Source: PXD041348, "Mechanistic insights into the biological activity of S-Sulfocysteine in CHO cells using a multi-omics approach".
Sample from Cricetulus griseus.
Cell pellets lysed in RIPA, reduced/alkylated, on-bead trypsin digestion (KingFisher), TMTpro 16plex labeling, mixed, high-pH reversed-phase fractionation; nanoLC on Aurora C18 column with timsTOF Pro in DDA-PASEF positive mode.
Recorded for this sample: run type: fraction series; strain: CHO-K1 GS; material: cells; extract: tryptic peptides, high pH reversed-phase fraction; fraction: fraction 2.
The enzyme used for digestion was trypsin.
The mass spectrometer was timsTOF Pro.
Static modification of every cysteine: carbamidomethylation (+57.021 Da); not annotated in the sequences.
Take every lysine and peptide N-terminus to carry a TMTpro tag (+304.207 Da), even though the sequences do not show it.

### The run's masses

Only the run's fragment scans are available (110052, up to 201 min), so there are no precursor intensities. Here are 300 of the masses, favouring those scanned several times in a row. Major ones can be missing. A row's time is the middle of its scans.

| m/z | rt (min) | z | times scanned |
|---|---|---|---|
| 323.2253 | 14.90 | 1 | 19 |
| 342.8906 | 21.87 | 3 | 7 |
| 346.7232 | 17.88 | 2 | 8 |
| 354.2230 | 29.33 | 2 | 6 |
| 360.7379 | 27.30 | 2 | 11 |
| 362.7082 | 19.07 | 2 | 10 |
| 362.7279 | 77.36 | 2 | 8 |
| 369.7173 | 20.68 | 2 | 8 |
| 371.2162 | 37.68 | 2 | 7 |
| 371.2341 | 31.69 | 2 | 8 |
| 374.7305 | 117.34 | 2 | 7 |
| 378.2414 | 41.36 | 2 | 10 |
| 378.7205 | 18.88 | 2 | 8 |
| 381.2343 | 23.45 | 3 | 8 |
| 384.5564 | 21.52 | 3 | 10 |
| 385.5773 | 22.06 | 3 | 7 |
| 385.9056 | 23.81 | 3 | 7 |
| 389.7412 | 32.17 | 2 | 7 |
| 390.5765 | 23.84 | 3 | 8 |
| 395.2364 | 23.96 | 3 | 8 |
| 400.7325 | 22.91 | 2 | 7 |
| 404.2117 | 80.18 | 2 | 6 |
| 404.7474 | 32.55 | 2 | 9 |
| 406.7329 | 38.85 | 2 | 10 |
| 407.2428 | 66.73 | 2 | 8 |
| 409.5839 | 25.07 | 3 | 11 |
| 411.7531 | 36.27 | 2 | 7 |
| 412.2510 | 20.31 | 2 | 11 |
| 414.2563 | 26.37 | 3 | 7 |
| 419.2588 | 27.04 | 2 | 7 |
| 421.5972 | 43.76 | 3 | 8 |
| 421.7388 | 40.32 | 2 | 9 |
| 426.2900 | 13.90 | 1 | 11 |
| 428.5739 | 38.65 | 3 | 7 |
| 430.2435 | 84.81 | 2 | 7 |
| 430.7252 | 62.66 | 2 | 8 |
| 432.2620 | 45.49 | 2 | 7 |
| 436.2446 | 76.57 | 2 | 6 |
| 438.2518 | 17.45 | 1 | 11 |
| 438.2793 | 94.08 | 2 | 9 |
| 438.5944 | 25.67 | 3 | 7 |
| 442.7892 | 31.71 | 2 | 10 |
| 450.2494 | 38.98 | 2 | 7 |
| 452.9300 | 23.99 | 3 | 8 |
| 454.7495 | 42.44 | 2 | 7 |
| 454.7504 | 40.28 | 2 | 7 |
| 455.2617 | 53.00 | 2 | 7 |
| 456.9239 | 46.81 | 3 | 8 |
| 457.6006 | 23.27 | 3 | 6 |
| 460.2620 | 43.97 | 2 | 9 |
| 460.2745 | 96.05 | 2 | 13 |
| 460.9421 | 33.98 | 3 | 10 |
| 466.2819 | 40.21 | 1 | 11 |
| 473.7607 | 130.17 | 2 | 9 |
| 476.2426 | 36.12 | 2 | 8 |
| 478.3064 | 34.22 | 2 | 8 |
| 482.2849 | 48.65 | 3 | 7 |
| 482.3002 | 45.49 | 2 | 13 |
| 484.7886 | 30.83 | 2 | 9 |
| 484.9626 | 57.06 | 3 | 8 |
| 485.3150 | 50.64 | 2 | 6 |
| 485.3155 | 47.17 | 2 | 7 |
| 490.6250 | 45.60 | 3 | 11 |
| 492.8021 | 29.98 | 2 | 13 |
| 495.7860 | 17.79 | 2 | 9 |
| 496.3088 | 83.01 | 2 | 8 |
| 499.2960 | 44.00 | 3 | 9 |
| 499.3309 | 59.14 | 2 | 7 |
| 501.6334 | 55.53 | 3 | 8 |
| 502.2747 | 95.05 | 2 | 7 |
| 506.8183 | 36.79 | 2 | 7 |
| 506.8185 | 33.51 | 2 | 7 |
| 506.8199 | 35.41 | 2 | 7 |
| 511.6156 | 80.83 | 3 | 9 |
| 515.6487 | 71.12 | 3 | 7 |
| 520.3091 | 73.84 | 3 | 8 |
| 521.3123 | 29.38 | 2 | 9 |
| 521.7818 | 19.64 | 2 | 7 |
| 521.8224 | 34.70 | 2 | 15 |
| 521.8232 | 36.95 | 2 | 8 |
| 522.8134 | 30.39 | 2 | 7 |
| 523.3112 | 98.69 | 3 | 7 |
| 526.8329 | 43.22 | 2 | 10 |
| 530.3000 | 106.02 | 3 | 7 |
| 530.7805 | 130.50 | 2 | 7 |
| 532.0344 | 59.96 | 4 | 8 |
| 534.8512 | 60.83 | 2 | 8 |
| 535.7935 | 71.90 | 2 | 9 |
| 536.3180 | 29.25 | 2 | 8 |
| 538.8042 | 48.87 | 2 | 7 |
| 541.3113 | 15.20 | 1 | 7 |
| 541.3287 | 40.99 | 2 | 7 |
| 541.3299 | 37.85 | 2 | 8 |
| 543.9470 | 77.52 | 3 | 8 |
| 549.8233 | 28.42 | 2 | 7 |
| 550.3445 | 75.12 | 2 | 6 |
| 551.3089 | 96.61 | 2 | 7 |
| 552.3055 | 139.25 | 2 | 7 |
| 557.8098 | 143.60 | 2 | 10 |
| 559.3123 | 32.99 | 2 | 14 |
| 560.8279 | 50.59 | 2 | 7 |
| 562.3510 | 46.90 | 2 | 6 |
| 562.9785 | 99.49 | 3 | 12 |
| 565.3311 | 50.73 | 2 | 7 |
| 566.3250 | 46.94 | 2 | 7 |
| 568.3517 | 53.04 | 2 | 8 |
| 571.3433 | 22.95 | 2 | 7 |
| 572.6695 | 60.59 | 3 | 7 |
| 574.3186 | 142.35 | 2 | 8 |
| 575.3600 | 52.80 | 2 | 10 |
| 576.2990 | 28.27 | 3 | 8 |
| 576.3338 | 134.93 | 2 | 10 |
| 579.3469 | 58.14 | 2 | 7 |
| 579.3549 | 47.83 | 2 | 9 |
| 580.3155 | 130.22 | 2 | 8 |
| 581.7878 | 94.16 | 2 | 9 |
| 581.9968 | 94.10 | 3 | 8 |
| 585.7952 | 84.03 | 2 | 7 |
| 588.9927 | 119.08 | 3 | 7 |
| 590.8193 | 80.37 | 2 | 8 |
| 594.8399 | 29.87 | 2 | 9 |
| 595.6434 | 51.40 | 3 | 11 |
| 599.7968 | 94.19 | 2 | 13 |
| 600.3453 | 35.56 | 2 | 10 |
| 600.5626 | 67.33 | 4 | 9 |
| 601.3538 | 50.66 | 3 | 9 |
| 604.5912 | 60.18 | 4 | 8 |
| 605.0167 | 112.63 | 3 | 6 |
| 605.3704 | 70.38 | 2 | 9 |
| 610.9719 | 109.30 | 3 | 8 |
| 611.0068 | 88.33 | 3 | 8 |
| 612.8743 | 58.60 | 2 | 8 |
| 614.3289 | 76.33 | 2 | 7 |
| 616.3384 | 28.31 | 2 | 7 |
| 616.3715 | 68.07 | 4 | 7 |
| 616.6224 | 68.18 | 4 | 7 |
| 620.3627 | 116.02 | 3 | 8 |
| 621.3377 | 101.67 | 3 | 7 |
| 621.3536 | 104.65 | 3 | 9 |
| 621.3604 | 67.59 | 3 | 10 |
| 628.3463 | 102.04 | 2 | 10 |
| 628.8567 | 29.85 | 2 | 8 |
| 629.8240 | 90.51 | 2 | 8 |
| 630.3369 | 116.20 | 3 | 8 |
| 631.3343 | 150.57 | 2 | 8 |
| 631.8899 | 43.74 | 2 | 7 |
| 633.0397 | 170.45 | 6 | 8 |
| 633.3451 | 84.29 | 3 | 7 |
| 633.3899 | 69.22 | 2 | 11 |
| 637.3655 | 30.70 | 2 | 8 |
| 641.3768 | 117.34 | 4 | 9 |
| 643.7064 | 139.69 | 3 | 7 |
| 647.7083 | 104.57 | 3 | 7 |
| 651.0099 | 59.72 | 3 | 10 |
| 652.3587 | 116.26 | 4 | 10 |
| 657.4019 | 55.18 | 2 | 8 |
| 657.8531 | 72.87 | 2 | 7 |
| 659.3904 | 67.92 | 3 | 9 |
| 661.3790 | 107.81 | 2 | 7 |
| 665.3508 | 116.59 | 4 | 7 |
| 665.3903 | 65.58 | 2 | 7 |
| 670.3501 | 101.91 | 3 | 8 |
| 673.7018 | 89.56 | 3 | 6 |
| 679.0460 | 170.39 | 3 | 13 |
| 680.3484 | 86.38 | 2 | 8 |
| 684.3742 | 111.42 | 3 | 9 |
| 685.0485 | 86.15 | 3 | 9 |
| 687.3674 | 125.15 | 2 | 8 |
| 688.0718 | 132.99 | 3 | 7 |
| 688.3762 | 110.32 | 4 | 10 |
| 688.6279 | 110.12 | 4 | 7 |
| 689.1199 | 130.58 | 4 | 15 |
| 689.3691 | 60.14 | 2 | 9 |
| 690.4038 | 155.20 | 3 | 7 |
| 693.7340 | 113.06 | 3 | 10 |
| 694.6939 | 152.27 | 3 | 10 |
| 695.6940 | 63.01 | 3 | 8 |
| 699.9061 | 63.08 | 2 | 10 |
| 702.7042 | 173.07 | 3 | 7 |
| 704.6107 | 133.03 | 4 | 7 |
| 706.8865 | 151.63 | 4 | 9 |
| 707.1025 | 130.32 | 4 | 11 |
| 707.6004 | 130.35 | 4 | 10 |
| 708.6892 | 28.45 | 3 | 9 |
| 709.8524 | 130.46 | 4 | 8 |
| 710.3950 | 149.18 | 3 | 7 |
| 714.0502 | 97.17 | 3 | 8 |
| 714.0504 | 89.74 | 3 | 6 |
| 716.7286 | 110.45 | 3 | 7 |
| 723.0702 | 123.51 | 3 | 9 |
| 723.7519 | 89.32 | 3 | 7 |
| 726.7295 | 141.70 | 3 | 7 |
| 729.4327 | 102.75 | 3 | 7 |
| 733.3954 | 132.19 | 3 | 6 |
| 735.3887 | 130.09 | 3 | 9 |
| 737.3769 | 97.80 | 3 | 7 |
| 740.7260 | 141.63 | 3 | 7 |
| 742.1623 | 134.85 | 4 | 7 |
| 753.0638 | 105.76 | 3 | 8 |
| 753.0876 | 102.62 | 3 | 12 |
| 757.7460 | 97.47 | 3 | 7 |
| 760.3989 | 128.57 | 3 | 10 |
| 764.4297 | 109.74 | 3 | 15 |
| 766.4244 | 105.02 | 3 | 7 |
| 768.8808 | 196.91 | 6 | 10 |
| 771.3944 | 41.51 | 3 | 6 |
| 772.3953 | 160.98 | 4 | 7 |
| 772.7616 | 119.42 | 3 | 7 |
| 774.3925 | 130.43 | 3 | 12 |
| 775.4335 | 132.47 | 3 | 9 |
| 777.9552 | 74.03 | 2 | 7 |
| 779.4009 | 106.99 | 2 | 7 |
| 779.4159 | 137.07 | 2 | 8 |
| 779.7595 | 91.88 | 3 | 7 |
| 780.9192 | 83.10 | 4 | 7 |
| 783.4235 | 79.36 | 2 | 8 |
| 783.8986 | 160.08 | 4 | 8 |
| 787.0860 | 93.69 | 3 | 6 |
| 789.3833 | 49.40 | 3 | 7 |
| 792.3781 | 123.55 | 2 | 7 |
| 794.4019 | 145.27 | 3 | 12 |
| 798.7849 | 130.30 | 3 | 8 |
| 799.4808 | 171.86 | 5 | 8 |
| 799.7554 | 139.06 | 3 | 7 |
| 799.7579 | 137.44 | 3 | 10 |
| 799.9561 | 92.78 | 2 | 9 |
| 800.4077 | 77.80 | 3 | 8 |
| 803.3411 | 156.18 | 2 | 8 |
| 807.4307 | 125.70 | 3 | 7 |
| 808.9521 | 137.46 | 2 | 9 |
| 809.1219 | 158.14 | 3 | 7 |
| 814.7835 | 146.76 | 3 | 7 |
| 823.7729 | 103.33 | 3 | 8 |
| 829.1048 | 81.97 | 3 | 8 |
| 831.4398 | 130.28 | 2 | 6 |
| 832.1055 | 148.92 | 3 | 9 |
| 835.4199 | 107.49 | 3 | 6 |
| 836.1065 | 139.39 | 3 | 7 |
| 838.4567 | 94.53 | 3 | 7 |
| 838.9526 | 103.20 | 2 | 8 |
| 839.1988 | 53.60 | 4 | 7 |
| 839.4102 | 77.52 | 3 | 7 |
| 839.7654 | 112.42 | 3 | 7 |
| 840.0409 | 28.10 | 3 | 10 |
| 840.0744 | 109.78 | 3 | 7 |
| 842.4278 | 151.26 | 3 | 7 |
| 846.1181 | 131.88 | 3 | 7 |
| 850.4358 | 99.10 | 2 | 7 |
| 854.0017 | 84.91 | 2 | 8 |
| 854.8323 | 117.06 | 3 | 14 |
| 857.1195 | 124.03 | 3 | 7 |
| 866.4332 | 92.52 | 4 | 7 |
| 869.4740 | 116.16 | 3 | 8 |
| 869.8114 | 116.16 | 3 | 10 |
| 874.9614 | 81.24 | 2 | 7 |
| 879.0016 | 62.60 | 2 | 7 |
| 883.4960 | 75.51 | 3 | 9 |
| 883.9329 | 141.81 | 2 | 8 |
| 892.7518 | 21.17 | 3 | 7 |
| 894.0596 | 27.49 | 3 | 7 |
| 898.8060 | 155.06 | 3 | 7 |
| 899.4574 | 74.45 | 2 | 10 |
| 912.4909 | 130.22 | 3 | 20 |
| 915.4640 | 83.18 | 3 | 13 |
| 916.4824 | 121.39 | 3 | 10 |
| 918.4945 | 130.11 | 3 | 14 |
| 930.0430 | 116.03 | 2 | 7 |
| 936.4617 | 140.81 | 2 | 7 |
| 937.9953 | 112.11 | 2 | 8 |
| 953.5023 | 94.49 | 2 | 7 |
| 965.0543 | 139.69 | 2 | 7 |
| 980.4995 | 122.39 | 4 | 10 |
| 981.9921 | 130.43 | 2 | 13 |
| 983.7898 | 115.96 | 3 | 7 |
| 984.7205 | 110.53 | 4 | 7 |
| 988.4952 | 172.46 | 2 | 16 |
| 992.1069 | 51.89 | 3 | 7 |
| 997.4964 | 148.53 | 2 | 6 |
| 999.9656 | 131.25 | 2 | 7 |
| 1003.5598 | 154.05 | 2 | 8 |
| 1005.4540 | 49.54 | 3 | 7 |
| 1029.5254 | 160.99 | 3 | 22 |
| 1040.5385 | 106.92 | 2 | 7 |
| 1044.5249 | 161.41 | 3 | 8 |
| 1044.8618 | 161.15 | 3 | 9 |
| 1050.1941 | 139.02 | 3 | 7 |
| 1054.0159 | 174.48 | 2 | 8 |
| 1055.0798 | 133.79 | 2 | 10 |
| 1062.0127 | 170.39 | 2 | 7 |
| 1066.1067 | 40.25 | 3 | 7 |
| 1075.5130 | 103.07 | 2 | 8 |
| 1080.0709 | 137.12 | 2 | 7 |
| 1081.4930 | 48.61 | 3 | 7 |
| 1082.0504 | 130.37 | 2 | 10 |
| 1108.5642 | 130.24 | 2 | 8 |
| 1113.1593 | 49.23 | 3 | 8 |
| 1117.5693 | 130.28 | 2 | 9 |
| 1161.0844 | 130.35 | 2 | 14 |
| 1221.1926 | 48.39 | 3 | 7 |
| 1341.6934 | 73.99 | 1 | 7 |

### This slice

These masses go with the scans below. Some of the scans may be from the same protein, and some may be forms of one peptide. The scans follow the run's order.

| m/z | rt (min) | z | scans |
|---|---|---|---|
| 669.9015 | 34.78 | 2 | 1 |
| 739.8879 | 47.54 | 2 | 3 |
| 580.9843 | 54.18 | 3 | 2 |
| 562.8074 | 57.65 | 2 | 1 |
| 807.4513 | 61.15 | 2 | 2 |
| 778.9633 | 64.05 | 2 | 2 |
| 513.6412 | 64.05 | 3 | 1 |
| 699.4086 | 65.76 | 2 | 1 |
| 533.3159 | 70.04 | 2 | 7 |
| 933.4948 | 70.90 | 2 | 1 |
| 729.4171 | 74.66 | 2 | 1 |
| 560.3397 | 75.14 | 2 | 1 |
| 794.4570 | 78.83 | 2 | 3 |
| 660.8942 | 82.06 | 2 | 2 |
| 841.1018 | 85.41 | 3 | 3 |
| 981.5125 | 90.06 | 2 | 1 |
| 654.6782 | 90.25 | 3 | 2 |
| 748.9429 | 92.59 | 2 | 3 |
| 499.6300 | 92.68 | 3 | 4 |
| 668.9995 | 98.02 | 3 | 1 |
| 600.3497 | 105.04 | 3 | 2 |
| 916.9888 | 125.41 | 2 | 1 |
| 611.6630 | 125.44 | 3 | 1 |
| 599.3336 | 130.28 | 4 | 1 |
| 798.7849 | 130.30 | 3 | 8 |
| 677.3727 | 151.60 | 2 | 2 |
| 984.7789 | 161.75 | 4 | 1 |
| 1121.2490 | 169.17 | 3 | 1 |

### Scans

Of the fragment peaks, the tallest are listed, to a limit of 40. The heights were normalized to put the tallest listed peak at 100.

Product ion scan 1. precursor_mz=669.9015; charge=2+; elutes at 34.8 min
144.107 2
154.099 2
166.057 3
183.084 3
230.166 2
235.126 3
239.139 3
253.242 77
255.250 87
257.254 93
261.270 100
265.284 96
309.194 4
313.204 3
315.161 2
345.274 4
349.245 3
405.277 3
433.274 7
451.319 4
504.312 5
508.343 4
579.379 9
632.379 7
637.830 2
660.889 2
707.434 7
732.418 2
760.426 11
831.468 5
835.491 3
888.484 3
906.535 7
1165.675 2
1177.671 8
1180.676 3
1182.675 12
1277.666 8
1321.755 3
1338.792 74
Top candidate: QAQQAGK (probable, 90%)
Explained peaks:
m/z 405.277: a(1)
m/z 433.274: b(1)
m/z 451.319: y(1)
m/z 504.312: b(2)
m/z 508.343: y(2)
m/z 579.379: y(3)
m/z 632.379: b(3)
m/z 660.889: precursor-H2O²⁺
m/z 707.434: y(4)
m/z 760.426: b(4)
m/z 831.468: b(5)
m/z 835.491: y(5)
m/z 888.484: b(6)
m/z 906.535: y(6)
m/z 1338.792: precursor

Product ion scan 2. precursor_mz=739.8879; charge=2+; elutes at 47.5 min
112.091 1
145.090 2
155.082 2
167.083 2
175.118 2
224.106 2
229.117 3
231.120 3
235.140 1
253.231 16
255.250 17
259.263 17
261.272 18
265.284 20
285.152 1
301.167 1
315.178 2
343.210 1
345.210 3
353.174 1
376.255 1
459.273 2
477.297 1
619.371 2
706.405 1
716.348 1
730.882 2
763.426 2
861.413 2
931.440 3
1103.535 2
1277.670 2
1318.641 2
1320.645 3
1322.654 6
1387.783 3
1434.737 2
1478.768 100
Top candidate: ATAASGPCVGGAR (probable, 90%)
Explained peaks:
m/z 175.118: y(1)
m/z 376.255: b(1)
m/z 459.273: y(5)
m/z 477.297: b(2)
m/z 619.371: b(4)
m/z 706.405: b(5)
m/z 716.348: y(7)
m/z 730.882: precursor-H2O²⁺
m/z 763.426: b(6)
m/z 931.440: y(10)
m/z 1103.535: y(12)
m/z 1478.768: precursor

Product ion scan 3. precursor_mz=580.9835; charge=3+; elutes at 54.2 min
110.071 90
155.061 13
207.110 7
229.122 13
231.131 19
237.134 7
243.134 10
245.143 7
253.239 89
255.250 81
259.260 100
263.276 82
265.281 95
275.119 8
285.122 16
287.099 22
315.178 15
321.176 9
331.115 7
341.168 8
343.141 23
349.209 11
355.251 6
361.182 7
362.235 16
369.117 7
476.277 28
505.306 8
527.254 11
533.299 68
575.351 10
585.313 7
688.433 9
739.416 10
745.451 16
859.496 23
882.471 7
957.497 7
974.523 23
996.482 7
Top candidate: GNGPHDNGIIVSTR (confident, 99%)
Explained peaks:
m/z 110.071: imm(H)
m/z 287.099: internal DNG
m/z 362.235: b(1)
m/z 476.277: b(2)
m/z 505.306: a(3)
m/z 527.254: b(8)²⁺
m/z 533.299: b(3)
m/z 575.351: y(5)
m/z 688.433: y(6)
m/z 745.451: y(7)
m/z 859.496: y(8)
m/z 957.497: y(9)-NH3
m/z 974.523: y(9)
m/z 996.482: b(7)

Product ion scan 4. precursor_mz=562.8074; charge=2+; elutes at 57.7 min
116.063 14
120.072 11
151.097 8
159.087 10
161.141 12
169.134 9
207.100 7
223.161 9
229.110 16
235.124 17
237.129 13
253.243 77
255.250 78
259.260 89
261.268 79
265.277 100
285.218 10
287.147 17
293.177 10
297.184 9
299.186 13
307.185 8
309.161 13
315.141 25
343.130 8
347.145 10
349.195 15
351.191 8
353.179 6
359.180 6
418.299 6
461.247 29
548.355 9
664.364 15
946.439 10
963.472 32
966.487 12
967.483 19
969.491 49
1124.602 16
Top candidate: LMDQASR (probable, 90%)
Explained peaks:
m/z 418.299: b(1)
m/z 461.247: y(4)
m/z 664.364: b(3)
m/z 1124.602: precursor

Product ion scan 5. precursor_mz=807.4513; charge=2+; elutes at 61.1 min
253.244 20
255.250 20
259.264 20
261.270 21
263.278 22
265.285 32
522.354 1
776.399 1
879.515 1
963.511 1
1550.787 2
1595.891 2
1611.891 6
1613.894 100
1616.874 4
Top candidate: SQSQLDEAK (probable, 85%)
Explained peaks:
m/z 522.354: y(2)
m/z 879.515: y(5)
m/z 963.511: b(6)
m/z 1613.894: precursor

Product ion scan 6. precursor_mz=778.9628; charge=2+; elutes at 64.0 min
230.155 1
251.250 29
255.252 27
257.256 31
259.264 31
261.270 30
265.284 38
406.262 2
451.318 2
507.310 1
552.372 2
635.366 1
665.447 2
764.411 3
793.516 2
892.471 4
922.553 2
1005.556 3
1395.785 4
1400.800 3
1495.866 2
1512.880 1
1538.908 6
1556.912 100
Top candidate: TTQEQLTK (probable, 90%)
Explained peaks:
m/z 406.262: b(1)
m/z 451.318: y(1)
m/z 507.310: b(2)
m/z 552.372: y(2)
m/z 635.366: b(3)
m/z 665.447: y(3)
m/z 764.411: b(4)
m/z 793.516: y(4)
m/z 892.471: b(5)
m/z 922.553: y(5)
m/z 1005.556: b(6)
m/z 1556.912: precursor

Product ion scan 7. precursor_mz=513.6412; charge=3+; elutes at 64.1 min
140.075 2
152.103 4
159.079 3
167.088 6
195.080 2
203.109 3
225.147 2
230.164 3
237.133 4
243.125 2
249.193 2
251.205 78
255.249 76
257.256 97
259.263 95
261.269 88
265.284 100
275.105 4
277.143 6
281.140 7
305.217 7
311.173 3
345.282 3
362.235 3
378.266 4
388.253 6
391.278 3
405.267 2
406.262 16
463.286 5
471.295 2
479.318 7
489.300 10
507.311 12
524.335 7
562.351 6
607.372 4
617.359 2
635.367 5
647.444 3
Top candidate: TTQEQLT[Dehydrated]K (unlikely, 30%) or TTQE[Dehydrated]QLTK (unlikely, 10%)
The fragments leave the site open.
Explained peaks (first sequence):
m/z 305.217: tag ion
m/z 378.266: a(1)
m/z 388.253: y(4)²⁺
m/z 406.262: b(1)
m/z 479.318: a(2)
m/z 489.300: b(2)-H2O
m/z 507.311: b(2)
m/z 607.372: a(3)
m/z 617.359: b(3)-H2O
m/z 635.367: b(3)
m/z 647.444: y(3)

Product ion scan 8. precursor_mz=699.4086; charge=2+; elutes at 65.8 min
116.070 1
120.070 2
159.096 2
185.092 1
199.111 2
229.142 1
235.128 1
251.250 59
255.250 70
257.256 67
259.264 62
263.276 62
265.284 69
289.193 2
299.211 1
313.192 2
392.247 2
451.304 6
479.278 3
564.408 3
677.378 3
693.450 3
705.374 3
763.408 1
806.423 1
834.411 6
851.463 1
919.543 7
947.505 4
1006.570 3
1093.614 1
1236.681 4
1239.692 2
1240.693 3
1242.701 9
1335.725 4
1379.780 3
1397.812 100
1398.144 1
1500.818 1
Top candidate: unidentified

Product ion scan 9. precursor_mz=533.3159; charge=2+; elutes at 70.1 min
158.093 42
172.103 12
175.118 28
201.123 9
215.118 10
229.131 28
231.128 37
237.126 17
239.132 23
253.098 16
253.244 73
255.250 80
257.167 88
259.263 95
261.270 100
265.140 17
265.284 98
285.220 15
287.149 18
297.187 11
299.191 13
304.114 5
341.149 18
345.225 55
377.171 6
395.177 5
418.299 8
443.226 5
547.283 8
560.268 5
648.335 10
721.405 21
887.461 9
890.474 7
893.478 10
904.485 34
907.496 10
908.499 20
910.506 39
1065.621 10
Top candidate: LTSDLGR (probable, 95%)
Explained peaks:
m/z 158.093: y(1)-NH3
m/z 175.118: y(1)
m/z 265.140: y(5)-H2O²⁺
m/z 345.225: y(3)
m/z 418.299: b(1)
m/z 443.226: y(4)-NH3
m/z 547.283: y(5)
m/z 648.335: y(6)
m/z 721.405: b(4)
m/z 1065.621: precursor

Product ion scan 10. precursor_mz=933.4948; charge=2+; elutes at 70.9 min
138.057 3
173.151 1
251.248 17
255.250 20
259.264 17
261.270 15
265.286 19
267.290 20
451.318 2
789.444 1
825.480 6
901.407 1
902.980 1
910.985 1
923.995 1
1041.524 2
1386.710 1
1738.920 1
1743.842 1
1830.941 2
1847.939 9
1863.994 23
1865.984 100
Top candidate: DTQTYQPYNK (possible, 60%)
Explained peaks:
m/z 451.318: y(1)
m/z 825.480: y(4)
m/z 1041.524: b(6)
m/z 1865.984: precursor

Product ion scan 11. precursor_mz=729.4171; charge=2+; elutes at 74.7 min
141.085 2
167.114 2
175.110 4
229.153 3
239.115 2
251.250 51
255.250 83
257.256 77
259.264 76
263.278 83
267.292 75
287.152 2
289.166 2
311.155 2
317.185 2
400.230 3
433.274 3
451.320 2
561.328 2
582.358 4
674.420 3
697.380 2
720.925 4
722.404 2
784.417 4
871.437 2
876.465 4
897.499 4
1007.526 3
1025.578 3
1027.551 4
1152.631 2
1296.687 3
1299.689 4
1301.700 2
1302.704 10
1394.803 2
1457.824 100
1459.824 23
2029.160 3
Top candidate: QQLSDMK (probable, 90%)
Explained peaks:
m/z 433.274: b(1)
m/z 451.320: y(1)
m/z 561.328: b(2)
m/z 582.358: y(2)
m/z 674.420: b(3)
m/z 697.380: y(3)
m/z 784.417: y(4)
m/z 876.465: b(5)
m/z 897.499: y(5)
m/z 1007.526: b(6)
m/z 1025.578: y(6)
m/z 1457.824: precursor

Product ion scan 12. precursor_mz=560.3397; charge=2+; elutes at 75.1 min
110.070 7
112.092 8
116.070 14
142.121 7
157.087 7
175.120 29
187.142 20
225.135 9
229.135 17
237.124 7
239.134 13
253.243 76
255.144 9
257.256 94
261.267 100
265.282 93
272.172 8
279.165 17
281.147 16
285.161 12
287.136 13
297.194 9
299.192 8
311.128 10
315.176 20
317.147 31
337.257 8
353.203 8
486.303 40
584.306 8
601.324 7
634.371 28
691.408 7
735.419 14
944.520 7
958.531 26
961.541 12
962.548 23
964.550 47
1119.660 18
Top candidate: TLDTIPR (confident, 99%)
Explained peaks:
m/z 175.120: y(1)
m/z 255.144: y(2)-NH3
m/z 272.172: y(2)
m/z 486.303: y(4)
m/z 584.306: y(5)-NH3
m/z 601.324: y(5)
m/z 634.371: b(3)
m/z 735.419: b(4)
m/z 1119.660: precursor

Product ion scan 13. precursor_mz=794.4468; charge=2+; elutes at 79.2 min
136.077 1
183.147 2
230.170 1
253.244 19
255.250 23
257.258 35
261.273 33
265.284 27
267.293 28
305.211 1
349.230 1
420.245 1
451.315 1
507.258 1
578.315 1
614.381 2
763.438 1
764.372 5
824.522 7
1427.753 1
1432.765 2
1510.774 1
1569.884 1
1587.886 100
Top candidate: DSAGEPLYK (probable, 90%)
Explained peaks:
m/z 136.077: imm(Y)
m/z 420.245: b(1)
m/z 451.315: y(1)
m/z 578.315: b(3)
m/z 614.381: y(2)
m/z 764.372: b(5)
m/z 824.522: y(4)
m/z 1587.886: precursor

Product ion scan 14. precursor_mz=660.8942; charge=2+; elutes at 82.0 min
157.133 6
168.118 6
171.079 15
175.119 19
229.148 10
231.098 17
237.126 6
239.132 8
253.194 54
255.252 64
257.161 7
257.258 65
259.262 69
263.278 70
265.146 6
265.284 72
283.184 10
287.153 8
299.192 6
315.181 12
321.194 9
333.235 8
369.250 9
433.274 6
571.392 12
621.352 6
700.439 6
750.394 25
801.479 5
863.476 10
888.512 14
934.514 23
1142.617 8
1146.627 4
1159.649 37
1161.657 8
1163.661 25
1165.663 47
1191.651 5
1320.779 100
Top candidate: QSTELALVR (probable, 90%)
Explained peaks:
m/z 175.119: y(1)
m/z 257.161: y(2)-NH3
m/z 433.274: b(1)
m/z 571.392: y(5)
m/z 621.352: b(3)
m/z 700.439: y(6)
m/z 750.394: b(4)
m/z 801.479: y(7)
m/z 863.476: b(5)
m/z 888.512: y(8)
m/z 934.514: b(6)
m/z 1320.779: precursor

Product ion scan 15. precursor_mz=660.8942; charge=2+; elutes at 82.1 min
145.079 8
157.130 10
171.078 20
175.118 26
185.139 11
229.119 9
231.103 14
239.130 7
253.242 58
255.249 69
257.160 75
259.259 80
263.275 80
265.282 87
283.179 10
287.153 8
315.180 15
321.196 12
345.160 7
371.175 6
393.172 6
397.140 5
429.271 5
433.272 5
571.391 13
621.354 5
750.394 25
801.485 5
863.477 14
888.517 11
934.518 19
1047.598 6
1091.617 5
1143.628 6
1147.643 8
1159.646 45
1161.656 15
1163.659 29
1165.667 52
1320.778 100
Same precursor as scan 14 and at about the same time. Shared peaks include scan 14's b(3), b(4), b(5), b(6), y(1), y(5), y(7) and y(8).
Top candidate: QSTELALVR (confident, 99%)
Explained peaks:
m/z 175.118: y(1)
m/z 257.160: y(2)-NH3
m/z 433.272: b(1)
m/z 571.391: y(5)
m/z 621.354: b(3)
m/z 750.394: b(4)
m/z 801.485: y(7)
m/z 863.477: b(5)
m/z 888.517: y(8)
m/z 934.518: b(6)
m/z 1047.598: b(7)
m/z 1320.778: precursor

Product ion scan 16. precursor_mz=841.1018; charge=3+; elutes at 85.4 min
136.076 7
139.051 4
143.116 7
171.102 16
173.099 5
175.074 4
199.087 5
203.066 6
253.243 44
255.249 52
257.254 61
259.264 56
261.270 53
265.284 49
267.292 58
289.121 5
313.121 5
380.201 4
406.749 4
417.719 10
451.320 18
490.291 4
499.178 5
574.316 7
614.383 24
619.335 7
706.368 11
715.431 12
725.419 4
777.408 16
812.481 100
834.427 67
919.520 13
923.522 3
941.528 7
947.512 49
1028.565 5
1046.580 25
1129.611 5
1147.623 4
Top candidate: GQESAGIVTSDGSSEPTYK (confident, 99%)
Explained peaks:
m/z 136.076: imm(Y)
m/z 203.066: internal SD
m/z 406.749: y(4)²⁺
m/z 451.320: y(1)
m/z 490.291: b(2)
m/z 614.383: y(2)
m/z 619.335: b(3)
m/z 706.368: b(4)
m/z 715.431: y(3)
m/z 777.408: b(5)
m/z 812.481: y(4)
m/z 834.427: b(6)
m/z 919.520: a(7)
m/z 923.522: y(5)-H2O
m/z 941.528: y(5)
m/z 947.512: b(7)
m/z 1028.565: y(6)
m/z 1046.580: b(8)
m/z 1129.611: b(9)-H2O
m/z 1147.623: b(9)

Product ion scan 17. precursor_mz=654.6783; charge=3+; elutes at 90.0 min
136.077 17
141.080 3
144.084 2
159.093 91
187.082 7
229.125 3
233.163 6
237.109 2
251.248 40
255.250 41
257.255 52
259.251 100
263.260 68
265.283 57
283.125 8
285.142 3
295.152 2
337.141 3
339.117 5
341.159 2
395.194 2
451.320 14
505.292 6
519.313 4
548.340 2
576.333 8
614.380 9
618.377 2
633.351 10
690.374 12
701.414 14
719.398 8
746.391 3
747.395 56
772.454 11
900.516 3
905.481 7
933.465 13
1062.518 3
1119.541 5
Top candidate: AEAGGGWEGAASYK (confident, 99%)
Explained peaks:
m/z 136.077: imm(Y)
m/z 159.093: imm(W)
m/z 451.320: y(1)
m/z 505.292: b(2)
m/z 548.340: a(3)
m/z 576.333: b(3)
m/z 614.380: y(2)
m/z 633.351: b(4)
m/z 690.374: b(5)
m/z 701.414: y(3)
m/z 719.398: a(6)
m/z 747.395: b(6)
m/z 772.454: y(4)
m/z 900.516: y(6)
m/z 905.481: a(7)
m/z 933.465: b(7)
m/z 1062.518: b(8)
m/z 1119.541: b(9)

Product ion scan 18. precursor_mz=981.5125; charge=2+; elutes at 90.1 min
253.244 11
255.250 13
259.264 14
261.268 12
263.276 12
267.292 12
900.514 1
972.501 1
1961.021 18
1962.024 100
Top candidate: AEAGGGWEGAASYK (possible, 60%)
Explained peaks:
m/z 900.514: y(6)
m/z 972.501: precursor-H2O²⁺
m/z 1962.024: precursor

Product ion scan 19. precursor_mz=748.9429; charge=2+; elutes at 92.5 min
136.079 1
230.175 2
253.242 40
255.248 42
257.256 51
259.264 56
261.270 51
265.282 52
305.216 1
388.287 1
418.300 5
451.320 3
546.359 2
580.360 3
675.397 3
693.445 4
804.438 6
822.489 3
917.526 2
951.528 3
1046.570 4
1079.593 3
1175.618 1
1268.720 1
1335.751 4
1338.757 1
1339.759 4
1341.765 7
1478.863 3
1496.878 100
Top candidate: LQEELEK (probable, 85%)
Explained peaks:
m/z 305.216: tag ion
m/z 418.300: b(1)
m/z 451.320: y(1)
m/z 546.359: b(2)
m/z 580.360: y(2)
m/z 675.397: b(3)
m/z 693.445: y(3)
m/z 804.438: b(4)
m/z 822.489: y(4)
m/z 917.526: b(5)
m/z 951.528: y(5)
m/z 1046.570: b(6)
m/z 1079.593: y(6)
m/z 1496.878: precursor

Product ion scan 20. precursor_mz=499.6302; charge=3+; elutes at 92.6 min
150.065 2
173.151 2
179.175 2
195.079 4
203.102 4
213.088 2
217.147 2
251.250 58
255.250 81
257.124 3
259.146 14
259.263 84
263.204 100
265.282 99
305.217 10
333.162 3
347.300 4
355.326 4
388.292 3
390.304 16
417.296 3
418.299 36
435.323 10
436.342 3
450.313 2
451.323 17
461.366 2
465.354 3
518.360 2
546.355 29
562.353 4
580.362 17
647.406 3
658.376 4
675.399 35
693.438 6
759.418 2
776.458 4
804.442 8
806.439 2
The same neutral mass as scan 19, in a different charge state and at about the same time. The peaks in common include scan 19's b(1), b(2), b(3), b(4), y(1), y(2) and y(3).
Top candidate: LQEELEK (probable, 95%)
Explained peaks:
m/z 390.304: a(1)
m/z 418.299: b(1)
m/z 451.323: y(1)
m/z 518.360: a(2)
m/z 546.355: b(2)
m/z 562.353: y(2)-H2O
m/z 580.362: y(2)
m/z 647.406: a(3)
m/z 658.376: b(3)-NH3
m/z 675.399: b(3)
m/z 693.438: y(3)
m/z 804.442: b(4)

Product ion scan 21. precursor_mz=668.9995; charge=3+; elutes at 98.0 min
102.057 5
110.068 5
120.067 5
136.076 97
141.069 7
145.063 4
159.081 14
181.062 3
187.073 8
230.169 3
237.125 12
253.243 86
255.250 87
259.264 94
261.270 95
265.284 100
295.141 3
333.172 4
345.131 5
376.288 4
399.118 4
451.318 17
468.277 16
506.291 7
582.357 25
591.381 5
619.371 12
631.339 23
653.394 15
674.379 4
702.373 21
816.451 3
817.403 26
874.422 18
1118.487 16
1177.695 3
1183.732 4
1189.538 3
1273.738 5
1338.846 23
Top candidate: YYADGEDAYAMK (confident, 99%)
Explained peaks:
m/z 136.076: imm(Y)
m/z 451.318: y(1)
m/z 468.277: b(1)
m/z 582.357: y(2)
m/z 631.339: b(2)
m/z 653.394: y(3)
m/z 674.379: a(3)
m/z 702.373: b(3)
m/z 816.451: y(4)
m/z 817.403: b(4)
m/z 874.422: b(5)
m/z 1118.487: b(7)
m/z 1189.538: b(8)

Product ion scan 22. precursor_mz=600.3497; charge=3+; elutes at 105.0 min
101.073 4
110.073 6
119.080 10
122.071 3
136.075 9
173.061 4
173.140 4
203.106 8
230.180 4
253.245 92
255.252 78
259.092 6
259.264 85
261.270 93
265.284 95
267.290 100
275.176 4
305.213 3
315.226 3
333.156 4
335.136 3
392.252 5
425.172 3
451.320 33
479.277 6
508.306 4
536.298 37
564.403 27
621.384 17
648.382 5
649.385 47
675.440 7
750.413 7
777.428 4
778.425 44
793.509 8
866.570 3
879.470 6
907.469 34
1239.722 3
Top candidate: SSGIEEVTQLK (confident, 99%)
Explained peaks:
m/z 305.213: tag ion
m/z 451.320: y(1)
m/z 479.277: b(2)
m/z 508.306: a(3)
m/z 536.298: b(3)
m/z 564.403: y(2)
m/z 621.384: a(4)
m/z 649.385: b(4)
m/z 675.440: y(3)-NH3
m/z 778.425: b(5)
m/z 793.509: y(4)
m/z 879.470: a(6)
m/z 907.469: b(6)

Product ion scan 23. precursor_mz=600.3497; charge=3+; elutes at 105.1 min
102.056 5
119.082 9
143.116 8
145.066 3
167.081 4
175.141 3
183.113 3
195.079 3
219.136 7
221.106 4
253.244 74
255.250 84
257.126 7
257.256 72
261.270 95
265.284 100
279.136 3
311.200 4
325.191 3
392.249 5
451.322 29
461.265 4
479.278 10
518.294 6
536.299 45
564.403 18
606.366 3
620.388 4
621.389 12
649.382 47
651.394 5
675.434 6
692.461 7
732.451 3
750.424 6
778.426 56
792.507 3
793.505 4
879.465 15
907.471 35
The same precursor as scan 22 and at about the same time. The peaks in common include scan 22's b(2), b(3), b(4), b(5), b(6), y(1), y(2) and y(4).
Top candidate: SSGIEEVTQLK (confident, 99%)
Explained peaks:
m/z 102.056: imm(E)
m/z 392.249: b(1)
m/z 451.322: y(1)
m/z 461.265: b(2)-H2O
m/z 479.278: b(2)
m/z 518.294: b(3)-H2O
m/z 536.299: b(3)
m/z 564.403: y(2)
m/z 621.389: a(4)
m/z 649.382: b(4)
m/z 675.434: y(3)-NH3
m/z 692.461: y(3)
m/z 778.426: b(5)
m/z 793.505: y(4)
m/z 907.471: b(6)

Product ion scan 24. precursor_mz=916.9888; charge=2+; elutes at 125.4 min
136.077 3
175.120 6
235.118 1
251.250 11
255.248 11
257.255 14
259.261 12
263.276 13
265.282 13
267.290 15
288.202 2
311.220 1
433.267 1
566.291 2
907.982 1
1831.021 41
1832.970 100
Top candidate: QLYQTLTDYDIR (probable, 90%)
Explained peaks:
m/z 136.077: imm(Y)
m/z 175.120: y(1)
m/z 288.202: y(2)
m/z 433.267: b(1)
m/z 566.291: y(4)
m/z 907.982: precursor-H2O²⁺
m/z 1832.970: precursor

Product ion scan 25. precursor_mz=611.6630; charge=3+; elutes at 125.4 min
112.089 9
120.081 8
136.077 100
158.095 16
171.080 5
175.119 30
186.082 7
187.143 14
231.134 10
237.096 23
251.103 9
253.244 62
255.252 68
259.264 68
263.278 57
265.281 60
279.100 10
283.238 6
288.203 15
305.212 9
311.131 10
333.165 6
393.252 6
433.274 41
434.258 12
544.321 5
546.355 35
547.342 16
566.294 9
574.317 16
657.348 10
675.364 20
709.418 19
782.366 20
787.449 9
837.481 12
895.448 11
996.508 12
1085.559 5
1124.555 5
Same neutral mass as scan 24, in a different charge state and at about the same time. Recurring here: scan 24's b(1), y(1), y(2) and y(4).
Top candidate: QLYQTLTDYDIR (confident, 99%)
Explained peaks:
m/z 136.077: imm(Y)
m/z 158.095: y(1)-NH3
m/z 175.119: y(1)
m/z 288.203: y(2)
m/z 305.212: tag ion
m/z 433.274: b(1)
m/z 546.355: b(2)
m/z 566.294: y(4)
m/z 709.418: b(3)
m/z 782.366: y(6)
m/z 837.481: b(4)
m/z 895.448: y(7)
m/z 996.508: y(8)
m/z 1124.555: y(9)

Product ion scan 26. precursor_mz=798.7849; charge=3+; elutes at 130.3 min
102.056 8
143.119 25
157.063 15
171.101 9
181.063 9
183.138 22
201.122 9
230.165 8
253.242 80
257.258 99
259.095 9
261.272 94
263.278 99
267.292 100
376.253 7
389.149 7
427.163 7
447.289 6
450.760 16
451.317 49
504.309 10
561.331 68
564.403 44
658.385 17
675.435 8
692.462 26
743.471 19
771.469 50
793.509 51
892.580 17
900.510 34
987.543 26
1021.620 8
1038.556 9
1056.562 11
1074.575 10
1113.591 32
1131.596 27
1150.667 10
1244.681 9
Relative to scan 22, this peptide measures about 595.31 Da heavier. Recurring here: that scan's y(1), y(2) and y(4). Moved by the same mass: that scan's b(2) to 1074.575 (b(9) here), b(3) to 1131.596 (b(10) here), b(4) to 1244.681 (b(11) here).
Top candidate: AAGGPLESSGIEEVTQLK (confident, 99%)
Explained peaks:
m/z 102.056: imm(E)
m/z 201.122: internal VT
m/z 376.253: b(1)
m/z 447.289: b(2)
m/z 451.317: y(1)
m/z 504.309: b(3)
m/z 561.331: b(4)
m/z 564.403: y(2)
m/z 658.385: b(5)
m/z 675.435: y(3)-NH3
m/z 692.462: y(3)
m/z 743.471: a(6)
m/z 771.469: b(6)
m/z 793.509: y(4)
m/z 892.580: y(5)
m/z 900.510: b(7)
m/z 987.543: b(8)
m/z 1021.620: y(6)
m/z 1056.562: b(9)-H2O
m/z 1074.575: b(9)
m/z 1113.591: b(10)-H2O
m/z 1131.596: b(10)
m/z 1150.667: y(7)
m/z 1244.681: b(11)

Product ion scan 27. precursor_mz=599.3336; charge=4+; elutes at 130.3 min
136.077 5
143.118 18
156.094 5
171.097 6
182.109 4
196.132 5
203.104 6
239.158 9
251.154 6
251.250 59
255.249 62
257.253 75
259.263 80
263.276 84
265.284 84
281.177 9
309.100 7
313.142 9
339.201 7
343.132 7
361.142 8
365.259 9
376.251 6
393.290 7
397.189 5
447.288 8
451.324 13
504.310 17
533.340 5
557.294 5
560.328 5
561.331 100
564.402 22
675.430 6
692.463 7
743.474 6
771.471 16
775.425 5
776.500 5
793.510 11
The same neutral mass as scan 26, in a different charge state and at about the same time. Shared peaks include scan 26's b(2), b(3), b(4), b(6), y(1), y(2), y(3) and y(4).
Top candidate: AAGGPLESSGIEEVTQLK (probable, 90%)
Explained peaks:
m/z 376.251: b(1)
m/z 447.288: b(2)
m/z 451.324: y(1)
m/z 504.310: b(3)
m/z 533.340: a(4)
m/z 561.331: b(4)
m/z 564.402: y(2)
m/z 675.430: y(3)-NH3
m/z 692.463: y(3)
m/z 743.474: a(6)
m/z 771.471: b(6)
m/z 793.510: y(4)

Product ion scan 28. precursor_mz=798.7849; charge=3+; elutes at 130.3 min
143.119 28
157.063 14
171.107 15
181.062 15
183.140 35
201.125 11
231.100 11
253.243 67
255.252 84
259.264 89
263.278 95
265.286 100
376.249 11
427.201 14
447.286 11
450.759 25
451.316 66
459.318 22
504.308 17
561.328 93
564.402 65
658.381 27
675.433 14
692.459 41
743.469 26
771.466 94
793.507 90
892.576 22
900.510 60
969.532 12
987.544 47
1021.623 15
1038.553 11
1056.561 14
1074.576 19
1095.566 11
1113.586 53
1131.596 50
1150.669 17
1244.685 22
The same precursor as scan 26 and at about the same time. Recurring here: that scan's b(11), y(1), y(2), y(3), y(4), y(5), y(6) and y(7).
Top candidate: AAGGPLESSGIEEVTQLK (confident, 99%)
Explained peaks:
m/z 376.249: b(1)
m/z 447.286: b(2)
m/z 451.316: y(1)
m/z 504.308: b(3)
m/z 561.328: b(4)
m/z 564.402: y(2)
m/z 658.381: b(5)
m/z 675.433: y(3)-NH3
m/z 692.459: y(3)
m/z 743.469: a(6)
m/z 771.466: b(6)
m/z 793.507: y(4)
m/z 892.576: y(5)
m/z 900.510: b(7)
m/z 969.532: b(8)-H2O
m/z 987.544: b(8)
m/z 1021.623: y(6)
m/z 1056.561: b(9)-H2O
m/z 1074.576: b(9)
m/z 1113.586: b(10)-H2O
m/z 1131.596: b(10)
m/z 1150.669: y(7)
m/z 1244.685: b(11)

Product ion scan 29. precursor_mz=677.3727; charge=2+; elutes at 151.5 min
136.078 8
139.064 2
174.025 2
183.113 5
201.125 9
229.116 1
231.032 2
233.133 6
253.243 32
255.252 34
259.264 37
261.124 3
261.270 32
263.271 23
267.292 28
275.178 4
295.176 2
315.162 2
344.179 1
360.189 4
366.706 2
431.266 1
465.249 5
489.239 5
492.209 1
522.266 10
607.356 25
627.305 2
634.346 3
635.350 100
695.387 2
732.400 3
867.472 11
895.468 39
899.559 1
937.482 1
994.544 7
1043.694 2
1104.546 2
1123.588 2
Top candidate: CGLPYVEVL (confident, 99%)
Explained peaks:
m/z 136.078: imm(Y)
m/z 261.124: internal PY
m/z 465.249: b(1)
m/z 489.239: internal PYVE
m/z 522.266: b(2)
m/z 607.356: a(3)
m/z 635.350: b(3)
m/z 732.400: b(4)
m/z 867.472: a(5)
m/z 895.468: b(5)
m/z 994.544: b(6)
m/z 1123.588: b(7)

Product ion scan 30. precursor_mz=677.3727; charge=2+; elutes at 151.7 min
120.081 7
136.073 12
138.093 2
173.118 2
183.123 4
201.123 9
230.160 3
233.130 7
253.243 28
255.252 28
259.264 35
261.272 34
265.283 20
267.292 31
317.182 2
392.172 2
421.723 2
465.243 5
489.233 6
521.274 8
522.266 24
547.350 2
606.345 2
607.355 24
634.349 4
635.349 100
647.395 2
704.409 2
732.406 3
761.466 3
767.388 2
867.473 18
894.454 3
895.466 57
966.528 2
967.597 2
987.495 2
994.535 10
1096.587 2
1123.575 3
Same precursor as scan 29 and at about the same time. Recurring here: that scan's b(1), b(2), b(3), b(4), b(5), b(6) and b(7).
Top candidate: CGLPYVEVL (confident, 99%)
Explained peaks:
m/z 136.073: imm(Y)
m/z 465.243: b(1)
m/z 489.233: internal PYVE
m/z 522.266: b(2)
m/z 607.355: a(3)
m/z 635.349: b(3)
m/z 704.409: a(4)
m/z 732.406: b(4)
m/z 867.473: a(5)
m/z 895.466: b(5)
m/z 994.535: b(6)
m/z 1123.575: b(7)

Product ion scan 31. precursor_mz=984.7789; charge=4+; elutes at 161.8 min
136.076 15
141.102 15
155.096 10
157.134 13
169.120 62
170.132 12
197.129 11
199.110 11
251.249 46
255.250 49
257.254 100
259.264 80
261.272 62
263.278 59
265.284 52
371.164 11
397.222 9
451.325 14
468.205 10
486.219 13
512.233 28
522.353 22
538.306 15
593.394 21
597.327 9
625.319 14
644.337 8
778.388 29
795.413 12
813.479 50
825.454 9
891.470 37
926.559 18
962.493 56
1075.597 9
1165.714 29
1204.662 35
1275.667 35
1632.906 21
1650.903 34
Top candidate: CGQQLAIEAPVEADLVSTVPESATPAALGYAAK (probable, 90%)
Explained peaks:
m/z 136.076: imm(Y)
m/z 451.325: y(1)
m/z 486.219: internal PESAT
m/z 512.233: internal PVEAD
m/z 522.353: y(2)
m/z 593.394: y(3)
m/z 625.319: internal PVEADL
m/z 778.388: b(4)
m/z 813.479: y(5)
m/z 891.470: b(5)
m/z 926.559: y(6)
m/z 962.493: b(6)
m/z 1075.597: b(7)
m/z 1275.667: b(9)
m/z 1632.906: y(14)-H2O
m/z 1650.903: y(14)

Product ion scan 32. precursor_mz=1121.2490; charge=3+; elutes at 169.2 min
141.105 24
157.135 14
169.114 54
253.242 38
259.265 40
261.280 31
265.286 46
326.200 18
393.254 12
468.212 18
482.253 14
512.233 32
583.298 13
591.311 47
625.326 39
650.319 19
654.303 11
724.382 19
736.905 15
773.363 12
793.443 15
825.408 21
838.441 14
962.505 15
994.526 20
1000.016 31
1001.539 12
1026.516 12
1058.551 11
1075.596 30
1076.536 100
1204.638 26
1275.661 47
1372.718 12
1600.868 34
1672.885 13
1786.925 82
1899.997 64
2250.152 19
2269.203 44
Relative to scan 31, this peptide measures about 574.36 Da lighter. Shared peaks include scan 31's b(6), b(7) and b(9). Shifted by that mass: scan 31's y(14) to 1076.536 (y(11) here).
Top candidate: CGQQLAIEAPVEADLVSTVPESATPAALGY (probable, 90%)
Explained peaks:
m/z 512.233: internal PVEAD
m/z 591.311: y(6)
m/z 650.319: b(3)
m/z 962.505: b(6)
m/z 1058.551: b(7)-NH3
m/z 1075.596: b(7)
m/z 1076.536: y(11)
m/z 1204.638: b(8)
m/z 1275.661: b(9)
m/z 1372.718: b(10)
m/z 1786.925: b(14)
m/z 1899.997: b(15)
m/z 2269.203: b(19)-NH3

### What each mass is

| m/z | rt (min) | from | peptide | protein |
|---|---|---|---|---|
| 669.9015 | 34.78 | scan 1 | QAQQAGK | Enhancer of rudimentary homolog (A0A061I081) |
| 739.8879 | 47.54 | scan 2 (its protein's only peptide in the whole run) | ATAASGPCVGGAR | Ndc1 (rests on one peptide) |
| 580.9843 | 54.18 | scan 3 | GNGPHDNGIIVSTR | Plxnb2 |
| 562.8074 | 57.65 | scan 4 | LMDQASR | N-terminal amino-acid N(alpha)-acetyltransferase NatA (G3HCQ2) |
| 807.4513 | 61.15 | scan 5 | SQSQLDEAK | Rrbp1 |
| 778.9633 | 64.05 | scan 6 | TTQEQLTK | Rrbp1 |
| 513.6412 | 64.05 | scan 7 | TTQEQLT[Dehydrated]K (only a guess) | Rrbp1, if the peptide is right |
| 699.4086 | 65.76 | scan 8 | no label | - |
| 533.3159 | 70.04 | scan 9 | LTSDLGR | Rrbp1 |
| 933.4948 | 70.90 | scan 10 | DTQTYQPYNK (uncertain) | Enhancer of rudimentary homolog (A0A061I081), if the peptide is right |
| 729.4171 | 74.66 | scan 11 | QQLSDMK | Rrbp1 |
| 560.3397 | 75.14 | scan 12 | TLDTIPR | Ppat |
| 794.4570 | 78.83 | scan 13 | DSAGEPLYK | Plxnb2 |
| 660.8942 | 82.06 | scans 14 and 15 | QSTELALVR | Rrbp1 |
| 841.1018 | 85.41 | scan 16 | GQESAGIVTSDGSSEPTYK | Ppat |
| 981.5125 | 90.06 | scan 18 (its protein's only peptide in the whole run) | AEAGGGWEGAASYK (uncertain) | Wbp2, if the peptide is right (rests on one peptide) |
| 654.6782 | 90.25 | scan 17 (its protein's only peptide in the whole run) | AEAGGGWEGAASYK | Wbp2 (rests on one peptide) |
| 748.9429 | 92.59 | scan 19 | LQEELEK | Rrbp1 |
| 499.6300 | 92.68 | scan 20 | LQEELEK | Rrbp1 |
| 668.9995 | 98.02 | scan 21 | YYADGEDAYAMK | N-terminal amino-acid N(alpha)-acetyltransferase NatA (G3HCQ2) |
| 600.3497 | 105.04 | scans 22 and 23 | SSGIEEVTQLK | Rrbp1 |
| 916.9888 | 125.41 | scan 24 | QLYQTLTDYDIR | TBC1 domain family member 20 (G3I8Z3) |
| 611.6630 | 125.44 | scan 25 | QLYQTLTDYDIR | TBC1 domain family member 20 (G3I8Z3) |
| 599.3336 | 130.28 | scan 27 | AAGGPLESSGIEEVTQLK | Rrbp1 |
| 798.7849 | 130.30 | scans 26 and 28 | AAGGPLESSGIEEVTQLK | Rrbp1 |
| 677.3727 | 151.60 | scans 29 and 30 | CGLPYVEVL | Ppat |
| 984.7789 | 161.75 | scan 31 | CGQQLAIEAPVEADLVSTVPESATPAALGYAAK | Ppat |
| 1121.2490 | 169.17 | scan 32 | CGQQLAIEAPVEADLVSTVPESATPAALGY | Ppat |

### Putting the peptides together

- Scans 3 and 13: 2 peptides of Plexin-B2 (Plxnb2, A0A8C2MRK5). These scans cover residues 173-186 and 1418-1426 of its 1841 residues.
- Scans 4 and 21: 2 peptides of N-terminal amino-acid N(alpha)-acetyltransferase NatA (LOC103158544, G3HCQ2). These scans cover residues 90-96 and 137-148 of its 219 residues.
- Scans 5, 6, 9, 11, 14, 15, 19, 20, 22, 23, 26, 27 and 28: 8 peptides of Ribosome-binding protein 1 (Rrbp1, A0A9J7G634). These scans cover residues 1352-1360, 1366-1381, 1440-1446, 1449-1466, 1475-1481 and 1492-1499 of its 1526 residues. Scan 7 may belong here too.
- Scans 12, 16, 29, 30, 31 and 32: 5 peptides of Amidophosphoribosyltransferase (Ppat, A0A061IN58). These scans cover residues 44-62, 265-271 and 306-347 of its 517 residues.